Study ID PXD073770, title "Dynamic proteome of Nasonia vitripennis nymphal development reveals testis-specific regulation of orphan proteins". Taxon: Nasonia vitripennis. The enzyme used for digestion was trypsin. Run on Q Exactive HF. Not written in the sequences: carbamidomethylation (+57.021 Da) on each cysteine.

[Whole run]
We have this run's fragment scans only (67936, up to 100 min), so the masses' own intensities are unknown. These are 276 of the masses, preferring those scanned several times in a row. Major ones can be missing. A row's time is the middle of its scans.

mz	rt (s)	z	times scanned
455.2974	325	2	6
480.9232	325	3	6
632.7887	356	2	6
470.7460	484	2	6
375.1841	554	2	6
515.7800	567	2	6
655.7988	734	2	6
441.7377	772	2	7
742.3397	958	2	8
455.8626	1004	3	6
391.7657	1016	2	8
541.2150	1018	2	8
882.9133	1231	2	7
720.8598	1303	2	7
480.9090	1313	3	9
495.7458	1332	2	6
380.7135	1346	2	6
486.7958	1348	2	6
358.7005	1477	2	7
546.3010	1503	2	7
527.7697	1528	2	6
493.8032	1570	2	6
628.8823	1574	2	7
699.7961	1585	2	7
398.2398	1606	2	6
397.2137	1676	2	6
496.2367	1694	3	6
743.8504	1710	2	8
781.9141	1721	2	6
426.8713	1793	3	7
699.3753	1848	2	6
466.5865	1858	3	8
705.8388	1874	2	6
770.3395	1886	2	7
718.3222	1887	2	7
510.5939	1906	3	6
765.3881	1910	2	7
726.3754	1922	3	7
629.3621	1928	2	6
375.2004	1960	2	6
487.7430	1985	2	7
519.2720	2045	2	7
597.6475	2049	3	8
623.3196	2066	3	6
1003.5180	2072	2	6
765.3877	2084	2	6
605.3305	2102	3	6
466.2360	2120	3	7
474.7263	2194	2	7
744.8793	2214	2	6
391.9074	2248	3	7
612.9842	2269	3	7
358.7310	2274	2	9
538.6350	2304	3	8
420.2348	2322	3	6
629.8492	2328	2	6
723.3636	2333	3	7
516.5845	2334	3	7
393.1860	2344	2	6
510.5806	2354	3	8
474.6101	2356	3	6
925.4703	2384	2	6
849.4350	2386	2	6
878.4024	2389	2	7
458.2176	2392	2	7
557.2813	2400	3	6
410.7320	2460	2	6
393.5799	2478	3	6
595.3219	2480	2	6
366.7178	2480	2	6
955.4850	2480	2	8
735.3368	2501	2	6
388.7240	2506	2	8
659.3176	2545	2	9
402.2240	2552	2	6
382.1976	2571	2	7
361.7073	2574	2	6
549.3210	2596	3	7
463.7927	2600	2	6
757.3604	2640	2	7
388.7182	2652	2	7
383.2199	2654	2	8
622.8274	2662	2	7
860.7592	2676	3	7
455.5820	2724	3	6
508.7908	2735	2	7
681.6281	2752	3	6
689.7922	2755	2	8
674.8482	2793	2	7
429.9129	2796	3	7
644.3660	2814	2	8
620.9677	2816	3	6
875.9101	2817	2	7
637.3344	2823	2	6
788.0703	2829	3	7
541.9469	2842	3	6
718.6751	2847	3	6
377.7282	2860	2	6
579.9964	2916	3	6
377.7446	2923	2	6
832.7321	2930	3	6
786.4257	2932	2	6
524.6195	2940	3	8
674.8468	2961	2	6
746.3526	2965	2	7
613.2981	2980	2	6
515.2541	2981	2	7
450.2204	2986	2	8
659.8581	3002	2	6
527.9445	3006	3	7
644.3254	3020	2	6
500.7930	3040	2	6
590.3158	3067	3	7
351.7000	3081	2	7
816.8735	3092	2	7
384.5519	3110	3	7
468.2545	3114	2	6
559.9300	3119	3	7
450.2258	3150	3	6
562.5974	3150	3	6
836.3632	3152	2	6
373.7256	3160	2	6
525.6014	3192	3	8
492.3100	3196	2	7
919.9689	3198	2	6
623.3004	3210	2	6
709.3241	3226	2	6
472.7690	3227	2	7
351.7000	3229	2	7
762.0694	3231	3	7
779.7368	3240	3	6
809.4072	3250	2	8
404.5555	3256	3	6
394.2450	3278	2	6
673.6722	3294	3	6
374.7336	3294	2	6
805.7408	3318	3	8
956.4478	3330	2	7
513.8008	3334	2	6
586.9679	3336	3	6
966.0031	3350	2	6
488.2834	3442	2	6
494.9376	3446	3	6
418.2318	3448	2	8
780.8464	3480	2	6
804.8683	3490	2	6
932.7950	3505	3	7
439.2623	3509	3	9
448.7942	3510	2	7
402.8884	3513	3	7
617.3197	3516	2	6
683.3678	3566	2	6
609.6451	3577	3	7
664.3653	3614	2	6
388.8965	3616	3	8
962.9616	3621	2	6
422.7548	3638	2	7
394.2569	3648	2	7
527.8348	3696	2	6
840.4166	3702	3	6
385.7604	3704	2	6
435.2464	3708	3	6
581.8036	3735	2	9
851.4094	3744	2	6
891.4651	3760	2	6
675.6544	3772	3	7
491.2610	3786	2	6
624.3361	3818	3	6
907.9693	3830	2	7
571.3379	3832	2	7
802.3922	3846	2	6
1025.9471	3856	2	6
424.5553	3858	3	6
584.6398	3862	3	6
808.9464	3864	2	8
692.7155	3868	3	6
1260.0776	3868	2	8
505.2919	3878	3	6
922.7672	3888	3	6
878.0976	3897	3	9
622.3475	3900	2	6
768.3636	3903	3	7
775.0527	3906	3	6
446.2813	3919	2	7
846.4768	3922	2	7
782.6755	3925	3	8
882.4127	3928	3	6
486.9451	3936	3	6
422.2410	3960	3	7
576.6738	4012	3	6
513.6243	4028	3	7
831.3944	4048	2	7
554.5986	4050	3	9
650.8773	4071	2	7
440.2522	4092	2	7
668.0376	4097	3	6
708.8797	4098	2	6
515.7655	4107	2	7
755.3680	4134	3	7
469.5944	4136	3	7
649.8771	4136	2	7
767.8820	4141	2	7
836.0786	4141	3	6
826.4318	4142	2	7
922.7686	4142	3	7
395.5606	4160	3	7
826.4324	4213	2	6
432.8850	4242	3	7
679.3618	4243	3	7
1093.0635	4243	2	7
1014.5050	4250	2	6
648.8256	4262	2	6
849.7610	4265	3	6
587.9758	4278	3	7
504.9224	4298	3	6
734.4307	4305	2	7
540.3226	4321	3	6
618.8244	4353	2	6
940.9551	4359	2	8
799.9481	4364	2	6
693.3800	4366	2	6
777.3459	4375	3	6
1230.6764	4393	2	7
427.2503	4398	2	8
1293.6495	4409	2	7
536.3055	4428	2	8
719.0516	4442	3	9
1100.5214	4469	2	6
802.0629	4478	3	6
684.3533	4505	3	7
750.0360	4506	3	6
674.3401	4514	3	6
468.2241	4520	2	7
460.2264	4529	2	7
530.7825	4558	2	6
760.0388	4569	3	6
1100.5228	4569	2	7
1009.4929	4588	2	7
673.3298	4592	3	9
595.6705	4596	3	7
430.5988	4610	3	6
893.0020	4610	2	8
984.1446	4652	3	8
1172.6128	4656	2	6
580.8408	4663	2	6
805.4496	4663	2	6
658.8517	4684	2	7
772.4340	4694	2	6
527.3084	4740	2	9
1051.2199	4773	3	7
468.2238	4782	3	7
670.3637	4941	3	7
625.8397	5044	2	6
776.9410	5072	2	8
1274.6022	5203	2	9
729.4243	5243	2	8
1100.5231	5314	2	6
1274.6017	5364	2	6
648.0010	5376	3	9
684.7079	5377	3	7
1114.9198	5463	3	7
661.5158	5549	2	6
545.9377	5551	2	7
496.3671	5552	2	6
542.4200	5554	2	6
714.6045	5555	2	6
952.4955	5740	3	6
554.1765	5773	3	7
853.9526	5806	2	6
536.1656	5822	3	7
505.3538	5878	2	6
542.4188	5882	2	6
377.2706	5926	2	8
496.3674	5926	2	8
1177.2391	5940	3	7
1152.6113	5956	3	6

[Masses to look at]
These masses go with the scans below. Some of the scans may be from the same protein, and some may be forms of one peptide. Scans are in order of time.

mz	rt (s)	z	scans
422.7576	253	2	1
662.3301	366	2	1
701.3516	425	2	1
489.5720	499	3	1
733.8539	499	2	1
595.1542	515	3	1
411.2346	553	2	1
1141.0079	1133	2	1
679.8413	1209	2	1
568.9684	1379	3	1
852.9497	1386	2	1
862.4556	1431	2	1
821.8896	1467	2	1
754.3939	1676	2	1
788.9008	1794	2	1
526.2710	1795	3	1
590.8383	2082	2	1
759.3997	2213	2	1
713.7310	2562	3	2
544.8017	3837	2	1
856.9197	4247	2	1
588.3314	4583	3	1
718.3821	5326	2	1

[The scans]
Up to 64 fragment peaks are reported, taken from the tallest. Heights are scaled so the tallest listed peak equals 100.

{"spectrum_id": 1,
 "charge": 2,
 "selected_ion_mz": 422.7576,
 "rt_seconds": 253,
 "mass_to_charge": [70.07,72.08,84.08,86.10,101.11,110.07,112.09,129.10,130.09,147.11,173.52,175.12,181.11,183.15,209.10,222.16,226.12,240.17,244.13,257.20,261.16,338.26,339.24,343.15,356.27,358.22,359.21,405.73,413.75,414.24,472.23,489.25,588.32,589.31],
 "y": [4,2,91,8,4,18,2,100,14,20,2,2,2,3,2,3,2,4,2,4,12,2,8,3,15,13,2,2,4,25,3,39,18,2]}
Best match: KKVPMNK, 95%
From: Microtubule-associated protein (A0A7M7PY68)
Interpreted peaks:
y1: 147.11
y2: 261.16
y4: 489.25
y5: 588.32
b2: 257.20
b3: 356.27
y1-H2O: 129.10
y1-NH3: 130.09
y2-NH3: 244.13
y4-NH3: 472.23
b2-NH3: 240.17
b3-H2O: 338.26
b3-NH3: 339.24
a1: 101.11
precursor-H2O++: 413.75
precursor-NH3++: 414.24
int(PMN): 343.15
imm P: 70.07
imm V: 72.08
imm K-NH3: 84.08

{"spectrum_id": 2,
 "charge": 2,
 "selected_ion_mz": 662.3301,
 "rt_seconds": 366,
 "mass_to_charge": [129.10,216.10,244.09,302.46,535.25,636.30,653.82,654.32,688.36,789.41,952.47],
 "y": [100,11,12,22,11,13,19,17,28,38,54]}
Best match: NEKYTPSGGDKK, 90%
From: Microtubule-associated protein (A0A7M7PY68)
Interpreted peaks:
y7: 688.36
y8: 789.41
y9: 952.47
b2: 244.09
b4: 535.25
b5: 636.30
y1-H2O: 129.10
a2: 216.10
precursor-NH3++: 653.82

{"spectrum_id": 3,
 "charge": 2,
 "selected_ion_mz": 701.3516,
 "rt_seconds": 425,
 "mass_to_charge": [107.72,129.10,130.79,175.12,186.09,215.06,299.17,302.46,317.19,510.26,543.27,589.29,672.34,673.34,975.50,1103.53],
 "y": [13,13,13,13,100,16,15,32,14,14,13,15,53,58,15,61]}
Best match: GQIEEQKGQQEK, 80%
From: Pre-mRNA-processing factor 6 (100120585, A0A7M7LM31), if the peptide is right
Interpreted peaks:
y5: 589.29
y9: 1103.53
b2: 186.09
b3: 299.17
y1-H2O: 129.10
y9-H2O++: 543.27

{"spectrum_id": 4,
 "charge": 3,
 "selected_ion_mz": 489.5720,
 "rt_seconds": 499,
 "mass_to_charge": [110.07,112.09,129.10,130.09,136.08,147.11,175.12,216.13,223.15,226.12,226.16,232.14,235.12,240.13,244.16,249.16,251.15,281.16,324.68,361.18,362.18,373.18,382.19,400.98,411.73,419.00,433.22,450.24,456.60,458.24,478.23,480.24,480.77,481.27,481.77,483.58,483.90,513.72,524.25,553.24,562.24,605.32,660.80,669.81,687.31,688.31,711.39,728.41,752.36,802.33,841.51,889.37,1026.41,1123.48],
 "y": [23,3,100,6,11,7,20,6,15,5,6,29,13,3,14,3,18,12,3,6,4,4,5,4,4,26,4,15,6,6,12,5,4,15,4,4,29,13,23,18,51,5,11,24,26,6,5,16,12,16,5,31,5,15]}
Best match: KSKPHSDYYEGR, 99%
From: Uncharacterized protein (A0A7M7Q1E2)
Interpreted peaks:
y1: 175.12
y2: 232.14
y3: 361.18
y4: 524.25
y5: 687.31
y6: 802.33
y7: 889.37
y8: 1026.41
y8++: 513.72
y9: 1123.48
y9++: 562.24
y11++: 669.81
b2: 216.13
y9-H2O++: 553.24
y11-H2O++: 660.80
b5-NH3++: 281.16
b6-NH3++: 324.68
b7-NH3++: 382.19
precursor-H2O+++: 483.58
precursor-NH3+++: 483.90
int(KP): 226.16
int(PH): 235.12
int(SKPH): 450.24
imm H: 110.07
imm R-NH3: 112.09
imm Y: 136.08

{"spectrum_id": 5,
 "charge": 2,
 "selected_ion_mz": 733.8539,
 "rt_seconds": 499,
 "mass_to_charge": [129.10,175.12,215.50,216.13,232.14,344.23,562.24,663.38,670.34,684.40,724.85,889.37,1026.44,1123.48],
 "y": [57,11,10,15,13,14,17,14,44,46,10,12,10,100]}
The same neutral mass as scan 4, at another charge and at about the same time. Recurring here: scan 4's b2, y1, y2, y7, y9 and y9++.
Best match: KSKPHSDYYEGR, 99%
From: Uncharacterized protein (A0A7M7Q1E2)
Interpreted peaks:
y1: 175.12
y2: 232.14
y7: 889.37
y8: 1026.44
y9: 1123.48
y9++: 562.24
b2: 216.13
b3: 344.23
precursor-H2O++: 724.85

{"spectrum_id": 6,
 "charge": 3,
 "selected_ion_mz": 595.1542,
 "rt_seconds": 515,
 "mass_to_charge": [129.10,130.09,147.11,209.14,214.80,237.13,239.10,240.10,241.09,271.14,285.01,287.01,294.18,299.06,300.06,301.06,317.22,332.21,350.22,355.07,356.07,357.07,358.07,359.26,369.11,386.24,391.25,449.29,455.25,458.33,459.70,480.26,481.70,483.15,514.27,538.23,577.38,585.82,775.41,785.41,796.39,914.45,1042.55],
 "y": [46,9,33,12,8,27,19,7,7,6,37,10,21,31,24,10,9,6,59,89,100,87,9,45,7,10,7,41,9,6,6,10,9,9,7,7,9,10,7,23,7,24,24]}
Best match: no confident match

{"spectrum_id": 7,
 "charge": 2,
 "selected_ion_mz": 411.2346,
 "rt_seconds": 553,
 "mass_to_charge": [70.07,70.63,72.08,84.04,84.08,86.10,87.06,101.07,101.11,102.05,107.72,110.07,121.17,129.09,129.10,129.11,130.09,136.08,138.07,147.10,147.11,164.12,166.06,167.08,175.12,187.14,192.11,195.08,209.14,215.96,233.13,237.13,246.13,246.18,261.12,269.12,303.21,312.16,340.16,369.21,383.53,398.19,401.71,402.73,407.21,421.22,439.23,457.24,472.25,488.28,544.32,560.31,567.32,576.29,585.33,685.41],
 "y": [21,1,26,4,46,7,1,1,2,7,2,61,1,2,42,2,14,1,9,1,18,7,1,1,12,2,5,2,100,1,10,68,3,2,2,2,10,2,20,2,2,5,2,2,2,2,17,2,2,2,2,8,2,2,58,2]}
Best match: HVPGGGAVK, 98%
From: Microtubule-associated protein (A0A7M7PY68)
Interpreted peaks:
y1: 147.11
y2: 246.18
y6: 488.28
y7: 585.33
b2: 237.13
b7: 576.29
y1-H2O: 129.10
y1-NH3: 130.09
a2: 209.14
int(PGGG): 269.12
int(PGGGA): 340.16
int(PGGGAV): 439.23
imm P: 70.07
imm V: 72.08
imm K-NH3: 84.08
imm K: 101.11
imm H: 110.07

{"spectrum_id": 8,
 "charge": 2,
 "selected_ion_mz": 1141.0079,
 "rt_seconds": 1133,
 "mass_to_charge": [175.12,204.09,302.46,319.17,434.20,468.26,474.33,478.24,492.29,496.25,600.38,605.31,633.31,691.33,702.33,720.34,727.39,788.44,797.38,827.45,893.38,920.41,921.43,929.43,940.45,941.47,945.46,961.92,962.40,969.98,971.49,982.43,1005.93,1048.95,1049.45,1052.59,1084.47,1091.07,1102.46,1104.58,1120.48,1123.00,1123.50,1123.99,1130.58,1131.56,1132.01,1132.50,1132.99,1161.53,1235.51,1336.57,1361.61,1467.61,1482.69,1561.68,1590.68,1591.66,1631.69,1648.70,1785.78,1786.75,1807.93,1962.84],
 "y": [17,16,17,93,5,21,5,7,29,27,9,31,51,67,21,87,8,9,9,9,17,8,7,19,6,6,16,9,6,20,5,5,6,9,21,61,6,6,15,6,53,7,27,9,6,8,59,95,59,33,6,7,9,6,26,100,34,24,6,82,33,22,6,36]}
Best match: LASSHHSPQTDAENDSGLDGSR, 99%
From: Microtubule-associated protein (A0A7M7PY68)
Interpreted peaks:
y1: 175.12
y3: 319.17
y4: 434.20
y7: 691.33
y9: 920.41
y10: 1049.45
y11: 1120.48
y12: 1235.51
y13: 1336.57
y15: 1561.68
y16: 1648.70
y17: 1785.78
y17++: 893.38
y18++: 961.92
y20++: 1048.95
y21++: 1084.47
b5: 496.25
b6: 633.31
b7: 720.34
b9: 945.46
b11: 1161.53
b13: 1361.61
b15: 1590.68
b19: 1962.84
y11-H2O: 1102.46
y16-NH3: 1631.69
b5-H2O: 478.24
b7-H2O: 702.33
a5: 468.26
a6: 605.31
precursor-H2O++: 1132.01
precursor-NH3++: 1132.50

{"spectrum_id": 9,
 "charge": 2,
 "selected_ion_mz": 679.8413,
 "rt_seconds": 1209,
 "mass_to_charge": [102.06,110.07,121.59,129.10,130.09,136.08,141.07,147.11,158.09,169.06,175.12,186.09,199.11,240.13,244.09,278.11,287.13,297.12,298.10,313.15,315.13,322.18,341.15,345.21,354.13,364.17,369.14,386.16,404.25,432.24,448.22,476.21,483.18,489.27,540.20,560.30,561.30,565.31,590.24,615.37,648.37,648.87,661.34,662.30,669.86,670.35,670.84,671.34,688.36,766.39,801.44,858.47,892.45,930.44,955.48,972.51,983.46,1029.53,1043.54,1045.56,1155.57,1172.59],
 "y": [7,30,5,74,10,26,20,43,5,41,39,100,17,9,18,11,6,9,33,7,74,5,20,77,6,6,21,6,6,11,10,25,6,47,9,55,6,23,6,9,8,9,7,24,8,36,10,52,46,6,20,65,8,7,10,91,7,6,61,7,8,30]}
Best match: ANEANGLQAGSPTK picked at isotope +1, 99%
From: Microtubule-associated protein (A0A7M7PY68)
Interpreted peaks:
y1: 147.11
y3: 345.21
y4: 432.24
y5: 489.27
y6: 560.30
y7: 688.36
y8: 801.44
y9: 858.47
y10: 972.51
y11: 1043.54
y12: 1172.59
b2: 186.09
b3: 315.13
b4: 386.16
y1-H2O: 129.10
y1-NH3: 130.09
y7-H2O: 670.35
y7-NH3: 671.34
y10-NH3: 955.48
y12-NH3: 1155.57
b2-NH3: 169.06
b3-H2O: 297.12
b3-NH3: 298.10
b4-NH3: 369.14
b5-NH3: 483.18
b6-NH3: 540.20
a2: 158.09
a3: 287.13
int(PT): 199.11
int(NE): 244.09
int(AGSP): 313.15
imm E: 102.06

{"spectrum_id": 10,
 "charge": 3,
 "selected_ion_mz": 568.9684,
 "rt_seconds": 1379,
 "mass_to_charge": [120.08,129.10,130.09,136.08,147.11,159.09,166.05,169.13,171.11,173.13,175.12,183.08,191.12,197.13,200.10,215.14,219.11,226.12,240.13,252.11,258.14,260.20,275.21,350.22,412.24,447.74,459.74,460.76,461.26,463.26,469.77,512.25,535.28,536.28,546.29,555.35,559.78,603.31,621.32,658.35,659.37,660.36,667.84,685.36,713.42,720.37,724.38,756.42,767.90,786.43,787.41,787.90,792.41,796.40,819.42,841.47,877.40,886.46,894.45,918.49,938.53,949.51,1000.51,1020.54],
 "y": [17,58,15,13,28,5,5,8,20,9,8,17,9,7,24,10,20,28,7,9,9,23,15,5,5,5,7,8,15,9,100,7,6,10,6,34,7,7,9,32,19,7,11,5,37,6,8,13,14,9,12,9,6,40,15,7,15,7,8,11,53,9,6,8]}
Best match: IGSLENAAYKPGGGDKK, 99%
From: Microtubule-associated protein (A0A7M7PY68)
Interpreted peaks:
y1: 147.11
y2: 275.21
y7: 658.35
y8: 786.43
y9: 949.51
y10: 1020.54
y11++: 546.29
y12++: 603.31
y13++: 667.84
y14++: 724.38
y15++: 767.90
y16++: 796.40
b2: 171.11
b3: 258.14
b7: 685.36
y1-H2O: 129.10
y1-NH3: 130.09
y16-H2O++: 787.41
y16-NH3++: 787.90
b3-H2O: 240.13
int(PGGGDK): 512.25
imm Y: 136.08

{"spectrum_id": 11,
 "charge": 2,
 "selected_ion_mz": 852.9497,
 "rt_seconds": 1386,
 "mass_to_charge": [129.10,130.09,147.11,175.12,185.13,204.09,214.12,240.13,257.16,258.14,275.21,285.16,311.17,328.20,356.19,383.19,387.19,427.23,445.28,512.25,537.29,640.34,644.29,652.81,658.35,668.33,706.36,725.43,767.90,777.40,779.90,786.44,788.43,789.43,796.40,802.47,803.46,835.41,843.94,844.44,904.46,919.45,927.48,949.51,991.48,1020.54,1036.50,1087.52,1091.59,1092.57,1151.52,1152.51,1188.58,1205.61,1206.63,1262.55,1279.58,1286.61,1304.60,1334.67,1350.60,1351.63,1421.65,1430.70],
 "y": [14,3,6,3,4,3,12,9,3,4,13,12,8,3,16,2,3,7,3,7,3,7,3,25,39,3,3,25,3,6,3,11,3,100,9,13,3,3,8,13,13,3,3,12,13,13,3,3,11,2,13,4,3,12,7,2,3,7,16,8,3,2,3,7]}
Same neutral mass as scan 10, in a different charge state and at about the same time. The peaks in common include that scan's y1, y2, y7, y8, y9, y10, y15++ and y16++.
Best match: IGSLENAAYKPGGGDKK, 99%
From: Microtubule-associated protein (A0A7M7PY68)
Interpreted peaks:
y1: 147.11
y2: 275.21
y7: 658.35
y8: 786.44
y9: 949.51
y10: 1020.54
y11: 1091.59
y12: 1205.61
y13: 1334.67
y15++: 767.90
y16++: 796.40
b3: 258.14
b9: 919.45
b15: 1430.70
b16++: 779.90
y1-H2O: 129.10
y1-NH3: 130.09
y7-H2O: 640.34
y11-H2O++: 537.29
y12-NH3: 1188.58
b3-H2O: 240.13
b7-NH3: 668.33
precursor-H2O++: 843.94
precursor-NH3++: 844.44
int(GSLE): 387.19
int(PGGGDK): 512.25

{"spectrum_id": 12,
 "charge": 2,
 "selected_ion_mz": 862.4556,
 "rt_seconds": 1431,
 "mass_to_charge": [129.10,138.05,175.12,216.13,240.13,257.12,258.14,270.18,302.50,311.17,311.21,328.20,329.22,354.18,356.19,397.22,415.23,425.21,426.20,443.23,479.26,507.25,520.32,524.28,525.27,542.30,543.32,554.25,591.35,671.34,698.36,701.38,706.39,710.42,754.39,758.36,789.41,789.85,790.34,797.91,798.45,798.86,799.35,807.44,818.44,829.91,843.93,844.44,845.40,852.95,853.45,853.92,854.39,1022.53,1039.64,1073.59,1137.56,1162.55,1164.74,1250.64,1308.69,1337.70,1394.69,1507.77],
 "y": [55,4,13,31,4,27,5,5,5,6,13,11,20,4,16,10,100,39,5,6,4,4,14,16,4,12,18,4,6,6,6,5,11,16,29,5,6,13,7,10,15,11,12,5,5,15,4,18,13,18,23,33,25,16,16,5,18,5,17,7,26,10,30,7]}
Best match: SKIGSLDNTTYKPGGGK picked at isotope +1, 99%
From: Microtubule-associated protein (A0A7M7PY68)
Interpreted peaks:
y5: 415.23
y6: 543.32
y7: 706.39
y8: 807.44
y10: 1022.53
y11: 1137.56
y12: 1250.64
y14: 1394.69
y15: 1507.77
y15++: 754.39
y16++: 818.44
b2: 216.13
b3: 329.22
b7: 701.38
b12: 1308.69
y1-H2O: 129.10
b3-H2O: 311.21
precursor-H2O++: 852.95
precursor-NH3++: 853.45
int(IGS-H2O): 240.13
int(IGS): 258.14

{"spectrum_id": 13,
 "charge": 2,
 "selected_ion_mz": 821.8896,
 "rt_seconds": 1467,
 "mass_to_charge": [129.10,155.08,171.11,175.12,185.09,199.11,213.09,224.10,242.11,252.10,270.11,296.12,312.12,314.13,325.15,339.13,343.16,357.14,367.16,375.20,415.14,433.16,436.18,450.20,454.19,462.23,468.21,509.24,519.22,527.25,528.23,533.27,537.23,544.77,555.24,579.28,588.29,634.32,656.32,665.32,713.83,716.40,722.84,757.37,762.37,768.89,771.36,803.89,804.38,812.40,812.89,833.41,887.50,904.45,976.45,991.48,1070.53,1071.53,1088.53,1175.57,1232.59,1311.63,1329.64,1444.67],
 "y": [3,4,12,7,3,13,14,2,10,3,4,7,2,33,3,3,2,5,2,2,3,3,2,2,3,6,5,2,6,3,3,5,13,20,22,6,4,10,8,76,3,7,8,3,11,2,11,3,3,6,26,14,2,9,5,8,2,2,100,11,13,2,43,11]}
Best match: TPDPGSPSAAQTASAER, 99%
From: Microtubule-associated protein (A0A7M7PY68)
Interpreted peaks:
y1: 175.12
y3: 375.20
y4: 462.23
y5: 533.27
y6: 634.32
y7: 762.37
y8: 833.41
y9: 904.45
y10: 991.48
y11: 1088.53
y11++: 544.77
y12: 1175.57
y12++: 588.29
y13: 1232.59
y14: 1329.64
y14++: 665.32
y15: 1444.67
y15++: 722.84
y16++: 771.36
b2: 199.11
b3: 314.13
b5: 468.21
b6: 555.24
y11-H2O: 1070.53
y12-H2O++: 579.28
y14-H2O: 1311.63
y14-H2O++: 656.32
y15-H2O++: 713.83
b3-H2O: 296.12
b5-H2O: 450.20
b6-H2O: 537.23
a2: 171.11
a6: 527.25
precursor-H2O++: 812.89
int(PG): 155.08
int(SP): 185.09
int(PD): 213.09
int(PGS-H2O): 224.10
int(PGS): 242.11
int(DPG): 270.11
int(SPSA): 343.16
int(DPGS): 357.14
int(PDPG): 367.16
int(PDPGS): 454.19
y11-H2O isotope: 1071.53

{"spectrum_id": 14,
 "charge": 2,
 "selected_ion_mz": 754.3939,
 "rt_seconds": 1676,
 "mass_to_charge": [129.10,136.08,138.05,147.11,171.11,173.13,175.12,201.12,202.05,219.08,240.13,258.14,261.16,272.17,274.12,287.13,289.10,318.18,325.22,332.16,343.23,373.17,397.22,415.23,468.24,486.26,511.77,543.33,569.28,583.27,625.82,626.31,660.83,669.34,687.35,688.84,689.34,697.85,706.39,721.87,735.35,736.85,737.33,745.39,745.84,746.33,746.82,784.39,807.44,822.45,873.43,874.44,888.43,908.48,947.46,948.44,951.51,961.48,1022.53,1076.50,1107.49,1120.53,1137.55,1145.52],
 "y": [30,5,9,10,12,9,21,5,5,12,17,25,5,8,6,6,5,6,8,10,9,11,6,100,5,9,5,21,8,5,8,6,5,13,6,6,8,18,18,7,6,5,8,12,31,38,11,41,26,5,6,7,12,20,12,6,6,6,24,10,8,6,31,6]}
Best match: IGSLDNTTYKPGGGK, 99%
From: Microtubule-associated protein (A0A7M7PY68)
Interpreted peaks:
y1: 147.11
y3: 261.16
y4: 318.18
y5: 415.23
y6: 543.33
y7: 706.39
y8: 807.44
y9: 908.48
y10: 1022.53
y10++: 511.77
y11: 1137.55
y11++: 569.28
y12++: 625.82
y13++: 669.34
y14++: 697.85
b2: 171.11
b3: 258.14
b5: 486.26
y1-H2O: 129.10
y11-NH3: 1120.53
y13-NH3++: 660.83
y14-H2O++: 688.84
y14-NH3++: 689.34
b3-H2O: 240.13
b5-H2O: 468.24
b6-NH3: 583.27
precursor-H2O++: 745.39
int(SL-CO): 173.13
int(SL): 201.12
int(GSLD): 373.17
imm Y: 136.08

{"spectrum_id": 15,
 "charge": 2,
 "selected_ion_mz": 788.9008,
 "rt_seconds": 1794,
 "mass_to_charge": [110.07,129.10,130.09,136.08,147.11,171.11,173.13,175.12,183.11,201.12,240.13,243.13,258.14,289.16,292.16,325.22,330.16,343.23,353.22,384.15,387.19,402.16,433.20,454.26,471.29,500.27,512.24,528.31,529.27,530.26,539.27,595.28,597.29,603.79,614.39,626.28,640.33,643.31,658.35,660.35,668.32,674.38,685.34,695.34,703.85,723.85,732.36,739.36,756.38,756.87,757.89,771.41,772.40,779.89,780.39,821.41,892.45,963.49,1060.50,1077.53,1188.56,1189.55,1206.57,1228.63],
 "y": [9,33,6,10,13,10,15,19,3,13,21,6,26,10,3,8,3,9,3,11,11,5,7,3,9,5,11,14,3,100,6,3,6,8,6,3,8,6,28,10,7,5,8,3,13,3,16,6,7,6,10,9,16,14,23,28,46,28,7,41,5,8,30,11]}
Against scan 10, the neutral mass is about 128.10 Da lighter. Shared peaks include scan 10's b2, b3, b7 and y1. Moved by the same mass, divided by the ion's charge: scan 10's y7 to 530.26 (y6 here), y8 to 658.35 (y7 here), y9 to 821.41 (y8 here), y10 to 892.45 (y9 here), y12++ to 539.27 (y11++ here).
Best match: IGSLENAAYKPGGGDK, 99%
From: Microtubule-associated protein (A0A7M7PY68)
Interpreted peaks:
y1: 147.11
y5: 433.20
y6: 530.26
y7: 658.35
y8: 821.41
y9: 892.45
y10: 963.49
y11: 1077.53
y11++: 539.27
y12: 1206.57
y12++: 603.79
y14++: 703.85
y15++: 732.36
b2: 171.11
b3: 258.14
b5: 500.27
b7: 685.34
b8: 756.38
y1-H2O: 129.10
y1-NH3: 130.09
y6-H2O: 512.24
y11-NH3: 1060.50
y12-H2O: 1188.56
y12-NH3: 1189.55
y12-NH3++: 595.28
y14-NH3++: 695.34
y15-NH3++: 723.85
b3-H2O: 240.13
b4-H2O: 353.22
b6-NH3: 597.29
b7-NH3: 668.32
b8-NH3: 739.36
precursor-H2O++: 779.89
precursor-NH3++: 780.39
int(SL-CO): 173.13
int(SL-H2O): 183.11
int(SL): 201.12
int(LE): 243.13
int(YK): 292.16
int(SLE): 330.16
int(PGGGD): 384.15
int(GSLE): 387.19
imm Y: 136.08

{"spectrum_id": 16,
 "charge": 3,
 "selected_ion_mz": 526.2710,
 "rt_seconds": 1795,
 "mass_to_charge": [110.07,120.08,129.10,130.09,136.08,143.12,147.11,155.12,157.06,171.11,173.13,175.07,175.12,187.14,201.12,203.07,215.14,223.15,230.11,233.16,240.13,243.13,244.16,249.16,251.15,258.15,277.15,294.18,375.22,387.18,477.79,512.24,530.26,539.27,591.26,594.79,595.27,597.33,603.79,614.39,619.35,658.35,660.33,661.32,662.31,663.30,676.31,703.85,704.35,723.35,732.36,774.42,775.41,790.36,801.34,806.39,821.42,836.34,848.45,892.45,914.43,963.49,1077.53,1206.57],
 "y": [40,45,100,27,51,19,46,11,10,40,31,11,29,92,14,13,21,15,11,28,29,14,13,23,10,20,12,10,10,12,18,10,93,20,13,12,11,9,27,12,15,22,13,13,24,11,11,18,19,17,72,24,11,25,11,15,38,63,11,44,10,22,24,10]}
The same neutral mass as scan 15, at another charge and at about the same time. Shared peaks include scan 15's y9, y10, y11, y11++, y12, y12++, y14++ and y15++.
Best match: IGSLENAAYKPGGGDK, 99%
From: Microtubule-associated protein (A0A7M7PY68)
Interpreted peaks:
y1: 147.11
y6: 530.26
y7: 658.35
y8: 821.42
y9: 892.45
y10: 963.49
y11: 1077.53
y11++: 539.27
y12: 1206.57
y12++: 603.79
y13++: 660.33
y14++: 703.85
y15++: 732.36
b2: 171.11
b3: 258.15
y1-H2O: 129.10
y1-NH3: 130.09
y6-H2O: 512.24
y12-H2O++: 594.79
y15-H2O++: 723.35
b3-H2O: 240.13
a2: 143.12
int(SL-CO): 173.13
int(SL): 201.12
int(LE-CO): 215.14
int(LE): 243.13
imm Y: 136.08
y14++ isotope: 704.35

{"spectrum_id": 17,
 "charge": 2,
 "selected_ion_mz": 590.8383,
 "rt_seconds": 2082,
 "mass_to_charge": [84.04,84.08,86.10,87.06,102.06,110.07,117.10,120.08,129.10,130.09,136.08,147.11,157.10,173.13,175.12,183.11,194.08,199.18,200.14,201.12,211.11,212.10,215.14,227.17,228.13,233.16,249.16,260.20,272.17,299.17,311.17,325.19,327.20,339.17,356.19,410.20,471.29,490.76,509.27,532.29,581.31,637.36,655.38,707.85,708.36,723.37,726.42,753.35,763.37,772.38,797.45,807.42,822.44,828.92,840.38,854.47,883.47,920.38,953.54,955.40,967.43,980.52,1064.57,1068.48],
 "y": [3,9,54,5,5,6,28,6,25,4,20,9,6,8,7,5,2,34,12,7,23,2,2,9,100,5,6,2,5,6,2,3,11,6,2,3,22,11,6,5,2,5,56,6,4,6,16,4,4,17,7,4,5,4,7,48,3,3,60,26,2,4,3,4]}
Best match: VQVGAAPSPNLK, 99%
From: Microtubule-associated protein (A0A7M7PY68)
Interpreted peaks:
y1: 147.11
y2: 260.20
y4: 471.29
y6: 655.38
y7: 726.42
y8: 797.45
y9: 854.47
y10: 953.54
b2: 228.13
b3: 327.20
y1-H2O: 129.10
y1-NH3: 130.09
y6-H2O: 637.36
y11-NH3: 1064.57
y11-H2O++: 532.29
b2-NH3: 211.11
b6-NH3: 509.27
a2: 200.14
int(VG): 157.10
int(PN): 212.10
int(VGAA): 299.17
int(PNL): 325.19
int(QVGA): 356.19
imm Q-NH3: 84.04
imm K-NH3: 84.08
imm L/I: 86.10
imm N: 87.06

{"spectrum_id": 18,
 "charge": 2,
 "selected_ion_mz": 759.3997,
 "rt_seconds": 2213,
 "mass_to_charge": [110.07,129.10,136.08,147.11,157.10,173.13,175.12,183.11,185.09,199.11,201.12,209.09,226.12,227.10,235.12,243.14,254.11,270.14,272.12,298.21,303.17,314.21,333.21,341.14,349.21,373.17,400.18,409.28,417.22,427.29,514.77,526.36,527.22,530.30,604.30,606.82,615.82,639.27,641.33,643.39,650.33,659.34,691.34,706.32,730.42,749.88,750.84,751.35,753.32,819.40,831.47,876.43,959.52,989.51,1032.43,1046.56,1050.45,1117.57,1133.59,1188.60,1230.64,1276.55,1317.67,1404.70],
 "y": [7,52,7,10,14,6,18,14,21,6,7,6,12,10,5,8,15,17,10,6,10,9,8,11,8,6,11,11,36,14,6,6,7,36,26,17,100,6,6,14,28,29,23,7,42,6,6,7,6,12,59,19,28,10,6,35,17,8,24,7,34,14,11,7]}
Best match: ISSPSSQTSIINQR, 99%
From: Uncharacterized protein (A0A7M7Q1E2)
Interpreted peaks:
y1: 175.12
y3: 417.22
y4: 530.30
y5: 643.39
y6: 730.42
y7: 831.47
y8: 959.52
y9: 1046.56
y10: 1133.59
y11: 1230.64
y11++: 615.82
y12: 1317.67
y12++: 659.34
y13: 1404.70
b2: 201.12
y9-H2O++: 514.77
y11-H2O++: 606.82
y12-H2O++: 650.33
b2-H2O: 183.11
b3-H2O: 270.14
a2: 173.13
int(SP-CO): 157.10
int(SP): 185.09
int(SSP-H2O): 254.11
int(SSP): 272.12
int(SII): 314.21
int(PSSQ): 400.18

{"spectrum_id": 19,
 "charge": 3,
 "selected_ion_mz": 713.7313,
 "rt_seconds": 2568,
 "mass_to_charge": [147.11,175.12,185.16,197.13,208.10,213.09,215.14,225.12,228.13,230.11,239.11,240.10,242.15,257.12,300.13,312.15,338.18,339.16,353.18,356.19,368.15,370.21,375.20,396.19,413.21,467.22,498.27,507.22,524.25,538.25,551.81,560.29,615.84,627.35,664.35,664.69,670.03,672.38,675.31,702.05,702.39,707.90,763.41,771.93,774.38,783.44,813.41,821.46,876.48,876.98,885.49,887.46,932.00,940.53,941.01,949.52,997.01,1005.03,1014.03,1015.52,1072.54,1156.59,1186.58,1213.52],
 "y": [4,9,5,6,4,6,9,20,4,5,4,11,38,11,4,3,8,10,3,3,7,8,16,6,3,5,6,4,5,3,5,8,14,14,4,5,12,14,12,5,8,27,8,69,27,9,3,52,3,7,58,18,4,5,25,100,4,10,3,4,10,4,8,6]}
Best match: LQQQVQAIQYRPAQQIAR, 99%
From: Uncharacterized protein (A0A7M7Q1E2)
Interpreted peaks:
y1: 175.12
y7: 783.44
y9++: 551.81
y10++: 615.84
y11++: 672.38
y12++: 707.90
y13++: 771.93
y14++: 821.46
y15++: 885.49
y16++: 949.52
b2: 242.15
b3: 370.21
b4: 498.27
y13-NH3++: 763.41
y15-NH3++: 876.98
y16-NH3++: 941.01
y17-NH3++: 1005.03
b2-NH3: 225.12
b3-NH3: 353.18
int(QV): 228.13
int(QQ): 257.12
int(QQV): 356.19

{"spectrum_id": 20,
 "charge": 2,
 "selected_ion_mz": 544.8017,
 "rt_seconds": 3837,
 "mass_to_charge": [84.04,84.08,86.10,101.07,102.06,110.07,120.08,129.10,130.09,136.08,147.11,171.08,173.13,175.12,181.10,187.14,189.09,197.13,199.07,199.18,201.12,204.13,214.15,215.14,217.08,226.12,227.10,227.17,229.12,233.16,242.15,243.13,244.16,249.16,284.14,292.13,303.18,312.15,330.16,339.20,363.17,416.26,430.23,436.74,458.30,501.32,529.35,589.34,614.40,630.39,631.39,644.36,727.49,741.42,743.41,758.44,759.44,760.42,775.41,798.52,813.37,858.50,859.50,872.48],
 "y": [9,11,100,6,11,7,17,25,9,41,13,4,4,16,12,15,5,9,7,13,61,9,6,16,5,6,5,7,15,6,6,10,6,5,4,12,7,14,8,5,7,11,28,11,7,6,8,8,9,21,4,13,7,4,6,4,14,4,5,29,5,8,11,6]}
Best match: ESLETLLQR, 99%
From: Pre-mRNA-processing factor 6 (100120585, A0A7M7LM31)
Interpreted peaks:
y1: 175.12
y2: 303.18
y3: 416.26
y4: 529.35
y5: 630.39
y6: 759.44
b2: 217.08
b3: 330.16
y6-H2O: 741.42
b2-H2O: 199.07
b3-H2O: 312.15
a1: 102.06
a2: 189.09
imm E-H2O: 84.04
imm L/I: 86.10
imm Q: 101.07

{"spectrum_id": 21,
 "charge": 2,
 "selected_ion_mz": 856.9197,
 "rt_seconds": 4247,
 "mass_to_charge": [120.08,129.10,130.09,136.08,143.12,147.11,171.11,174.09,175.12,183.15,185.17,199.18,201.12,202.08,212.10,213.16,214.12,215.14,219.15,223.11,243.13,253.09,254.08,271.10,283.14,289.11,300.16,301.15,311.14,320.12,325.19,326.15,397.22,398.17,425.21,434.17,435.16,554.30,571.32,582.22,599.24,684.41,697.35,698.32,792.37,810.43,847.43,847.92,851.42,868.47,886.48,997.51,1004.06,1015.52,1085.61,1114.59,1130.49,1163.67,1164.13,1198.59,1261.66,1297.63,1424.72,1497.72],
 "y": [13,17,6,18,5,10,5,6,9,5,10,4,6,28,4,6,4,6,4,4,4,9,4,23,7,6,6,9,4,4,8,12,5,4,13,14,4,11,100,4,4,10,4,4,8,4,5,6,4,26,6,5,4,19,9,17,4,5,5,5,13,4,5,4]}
Best match: unidentified

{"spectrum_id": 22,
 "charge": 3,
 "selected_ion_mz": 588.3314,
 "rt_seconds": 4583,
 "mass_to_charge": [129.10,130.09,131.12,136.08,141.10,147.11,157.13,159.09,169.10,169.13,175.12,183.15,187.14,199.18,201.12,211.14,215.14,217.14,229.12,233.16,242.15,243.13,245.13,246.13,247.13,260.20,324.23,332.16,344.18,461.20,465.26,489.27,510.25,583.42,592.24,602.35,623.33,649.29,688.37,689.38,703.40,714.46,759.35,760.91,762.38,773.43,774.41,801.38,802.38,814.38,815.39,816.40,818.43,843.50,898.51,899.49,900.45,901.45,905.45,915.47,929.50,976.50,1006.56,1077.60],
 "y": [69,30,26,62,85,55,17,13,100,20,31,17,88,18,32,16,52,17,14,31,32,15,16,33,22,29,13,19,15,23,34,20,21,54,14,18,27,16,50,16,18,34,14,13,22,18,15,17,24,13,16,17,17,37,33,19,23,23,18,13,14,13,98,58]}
Best match: unknown

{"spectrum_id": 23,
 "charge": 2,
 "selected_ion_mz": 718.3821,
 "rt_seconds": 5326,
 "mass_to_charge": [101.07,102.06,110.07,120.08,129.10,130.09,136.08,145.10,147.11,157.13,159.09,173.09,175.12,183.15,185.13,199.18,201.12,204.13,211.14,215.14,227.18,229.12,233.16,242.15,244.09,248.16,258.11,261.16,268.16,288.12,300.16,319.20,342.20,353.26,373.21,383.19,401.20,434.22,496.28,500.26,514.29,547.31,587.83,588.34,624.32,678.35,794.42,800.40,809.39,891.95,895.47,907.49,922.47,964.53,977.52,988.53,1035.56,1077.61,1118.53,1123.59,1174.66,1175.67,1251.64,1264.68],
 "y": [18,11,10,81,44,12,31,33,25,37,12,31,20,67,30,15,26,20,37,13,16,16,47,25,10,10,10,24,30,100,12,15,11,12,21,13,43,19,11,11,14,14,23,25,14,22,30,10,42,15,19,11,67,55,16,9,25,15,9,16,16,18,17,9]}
Best match: TADLILMMLDATK, 99%
From: Developmentally-regulated GTP-binding protein 2 (100118319, A0A7M7G457)
Interpreted peaks:
y1: 147.11
y2: 248.16
y3: 319.20
y4: 434.22
y5: 547.31
y6: 678.35
y7: 809.39
y8: 922.47
y9: 1035.56
b2: 173.09
b3: 288.12
b4: 401.20
b5: 514.29
y1-H2O: 129.10
y1-NH3: 130.09
b4-H2O: 383.19
b5-H2O: 496.28
a2: 145.10
a4: 373.21
int(ADL): 300.16
int(DLI): 342.20
Likely also present: FLPLGLGLCFLGK, charge 2, m/z 717.91; its peaks: y2 204.13, b2 261.16, y5 624.32, y7 794.42, y9 964.53, y10 1077.61, y11 1174.66

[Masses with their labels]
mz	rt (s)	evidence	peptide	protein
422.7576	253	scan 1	KKVPMNK	Microtubule-associated protein (A0A7M7PY68)
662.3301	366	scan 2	NEKYTPSGGDKK	Microtubule-associated protein (A0A7M7PY68)
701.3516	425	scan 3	GQIEEQKGQQEK (uncertain)	Pre-mRNA-processing factor 6 (A0A7M7LM31), if the peptide is right
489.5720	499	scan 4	KSKPHSDYYEGR	Uncharacterized protein (A0A7M7Q1E2)
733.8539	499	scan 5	KSKPHSDYYEGR	Uncharacterized protein (A0A7M7Q1E2)
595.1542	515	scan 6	unassigned	-
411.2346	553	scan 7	HVPGGGAVK	Microtubule-associated protein (A0A7M7PY68)
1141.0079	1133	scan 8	LASSHHSPQTDAENDSGLDGSR	Microtubule-associated protein (A0A7M7PY68)
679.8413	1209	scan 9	ANEANGLQAGSPTK picked at isotope +1	Microtubule-associated protein (A0A7M7PY68)
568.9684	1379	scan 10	IGSLENAAYKPGGGDKK	Microtubule-associated protein (A0A7M7PY68)
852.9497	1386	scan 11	IGSLENAAYKPGGGDKK	Microtubule-associated protein (A0A7M7PY68)
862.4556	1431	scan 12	SKIGSLDNTTYKPGGGK picked at isotope +1	Microtubule-associated protein (A0A7M7PY68)
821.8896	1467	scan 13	TPDPGSPSAAQTASAER	Microtubule-associated protein (A0A7M7PY68)
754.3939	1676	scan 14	IGSLDNTTYKPGGGK	Microtubule-associated protein (A0A7M7PY68)
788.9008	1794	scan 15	IGSLENAAYKPGGGDK	Microtubule-associated protein (A0A7M7PY68)
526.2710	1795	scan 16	IGSLENAAYKPGGGDK	Microtubule-associated protein (A0A7M7PY68)
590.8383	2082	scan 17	VQVGAAPSPNLK	Microtubule-associated protein (A0A7M7PY68)
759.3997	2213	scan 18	ISSPSSQTSIINQR	Uncharacterized protein (A0A7M7Q1E2)
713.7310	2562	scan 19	LQQQVQAIQYRPAQQIAR	Uncharacterized protein (A0A7M7Q1E2)
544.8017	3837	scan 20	ESLETLLQR	Pre-mRNA-processing factor 6 (A0A7M7LM31)
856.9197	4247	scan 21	unassigned	-
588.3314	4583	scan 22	unassigned	-
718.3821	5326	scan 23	TADLILMMLDATK	Developmentally-regulated GTP-binding protein 2 (A0A7M7G457)

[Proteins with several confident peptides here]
- Scans 1, 2, 7, 8, 9, 10, 11, 12, 13, 14, 15, 16 and 17: 11 peptides of Microtubule-associated protein (A0A7M7PY68). These scans cover residues 15-36, 40-53, 65-100, 104-120, 141-152, 166-182 and 206-214 of its 397 residues.
- Scans 4, 5, 18 and 19: 3 peptides of Uncharacterized protein (A0A7M7Q1E2). These scans cover residues 51-64, 355-372 and 432-443 of its 560 residues.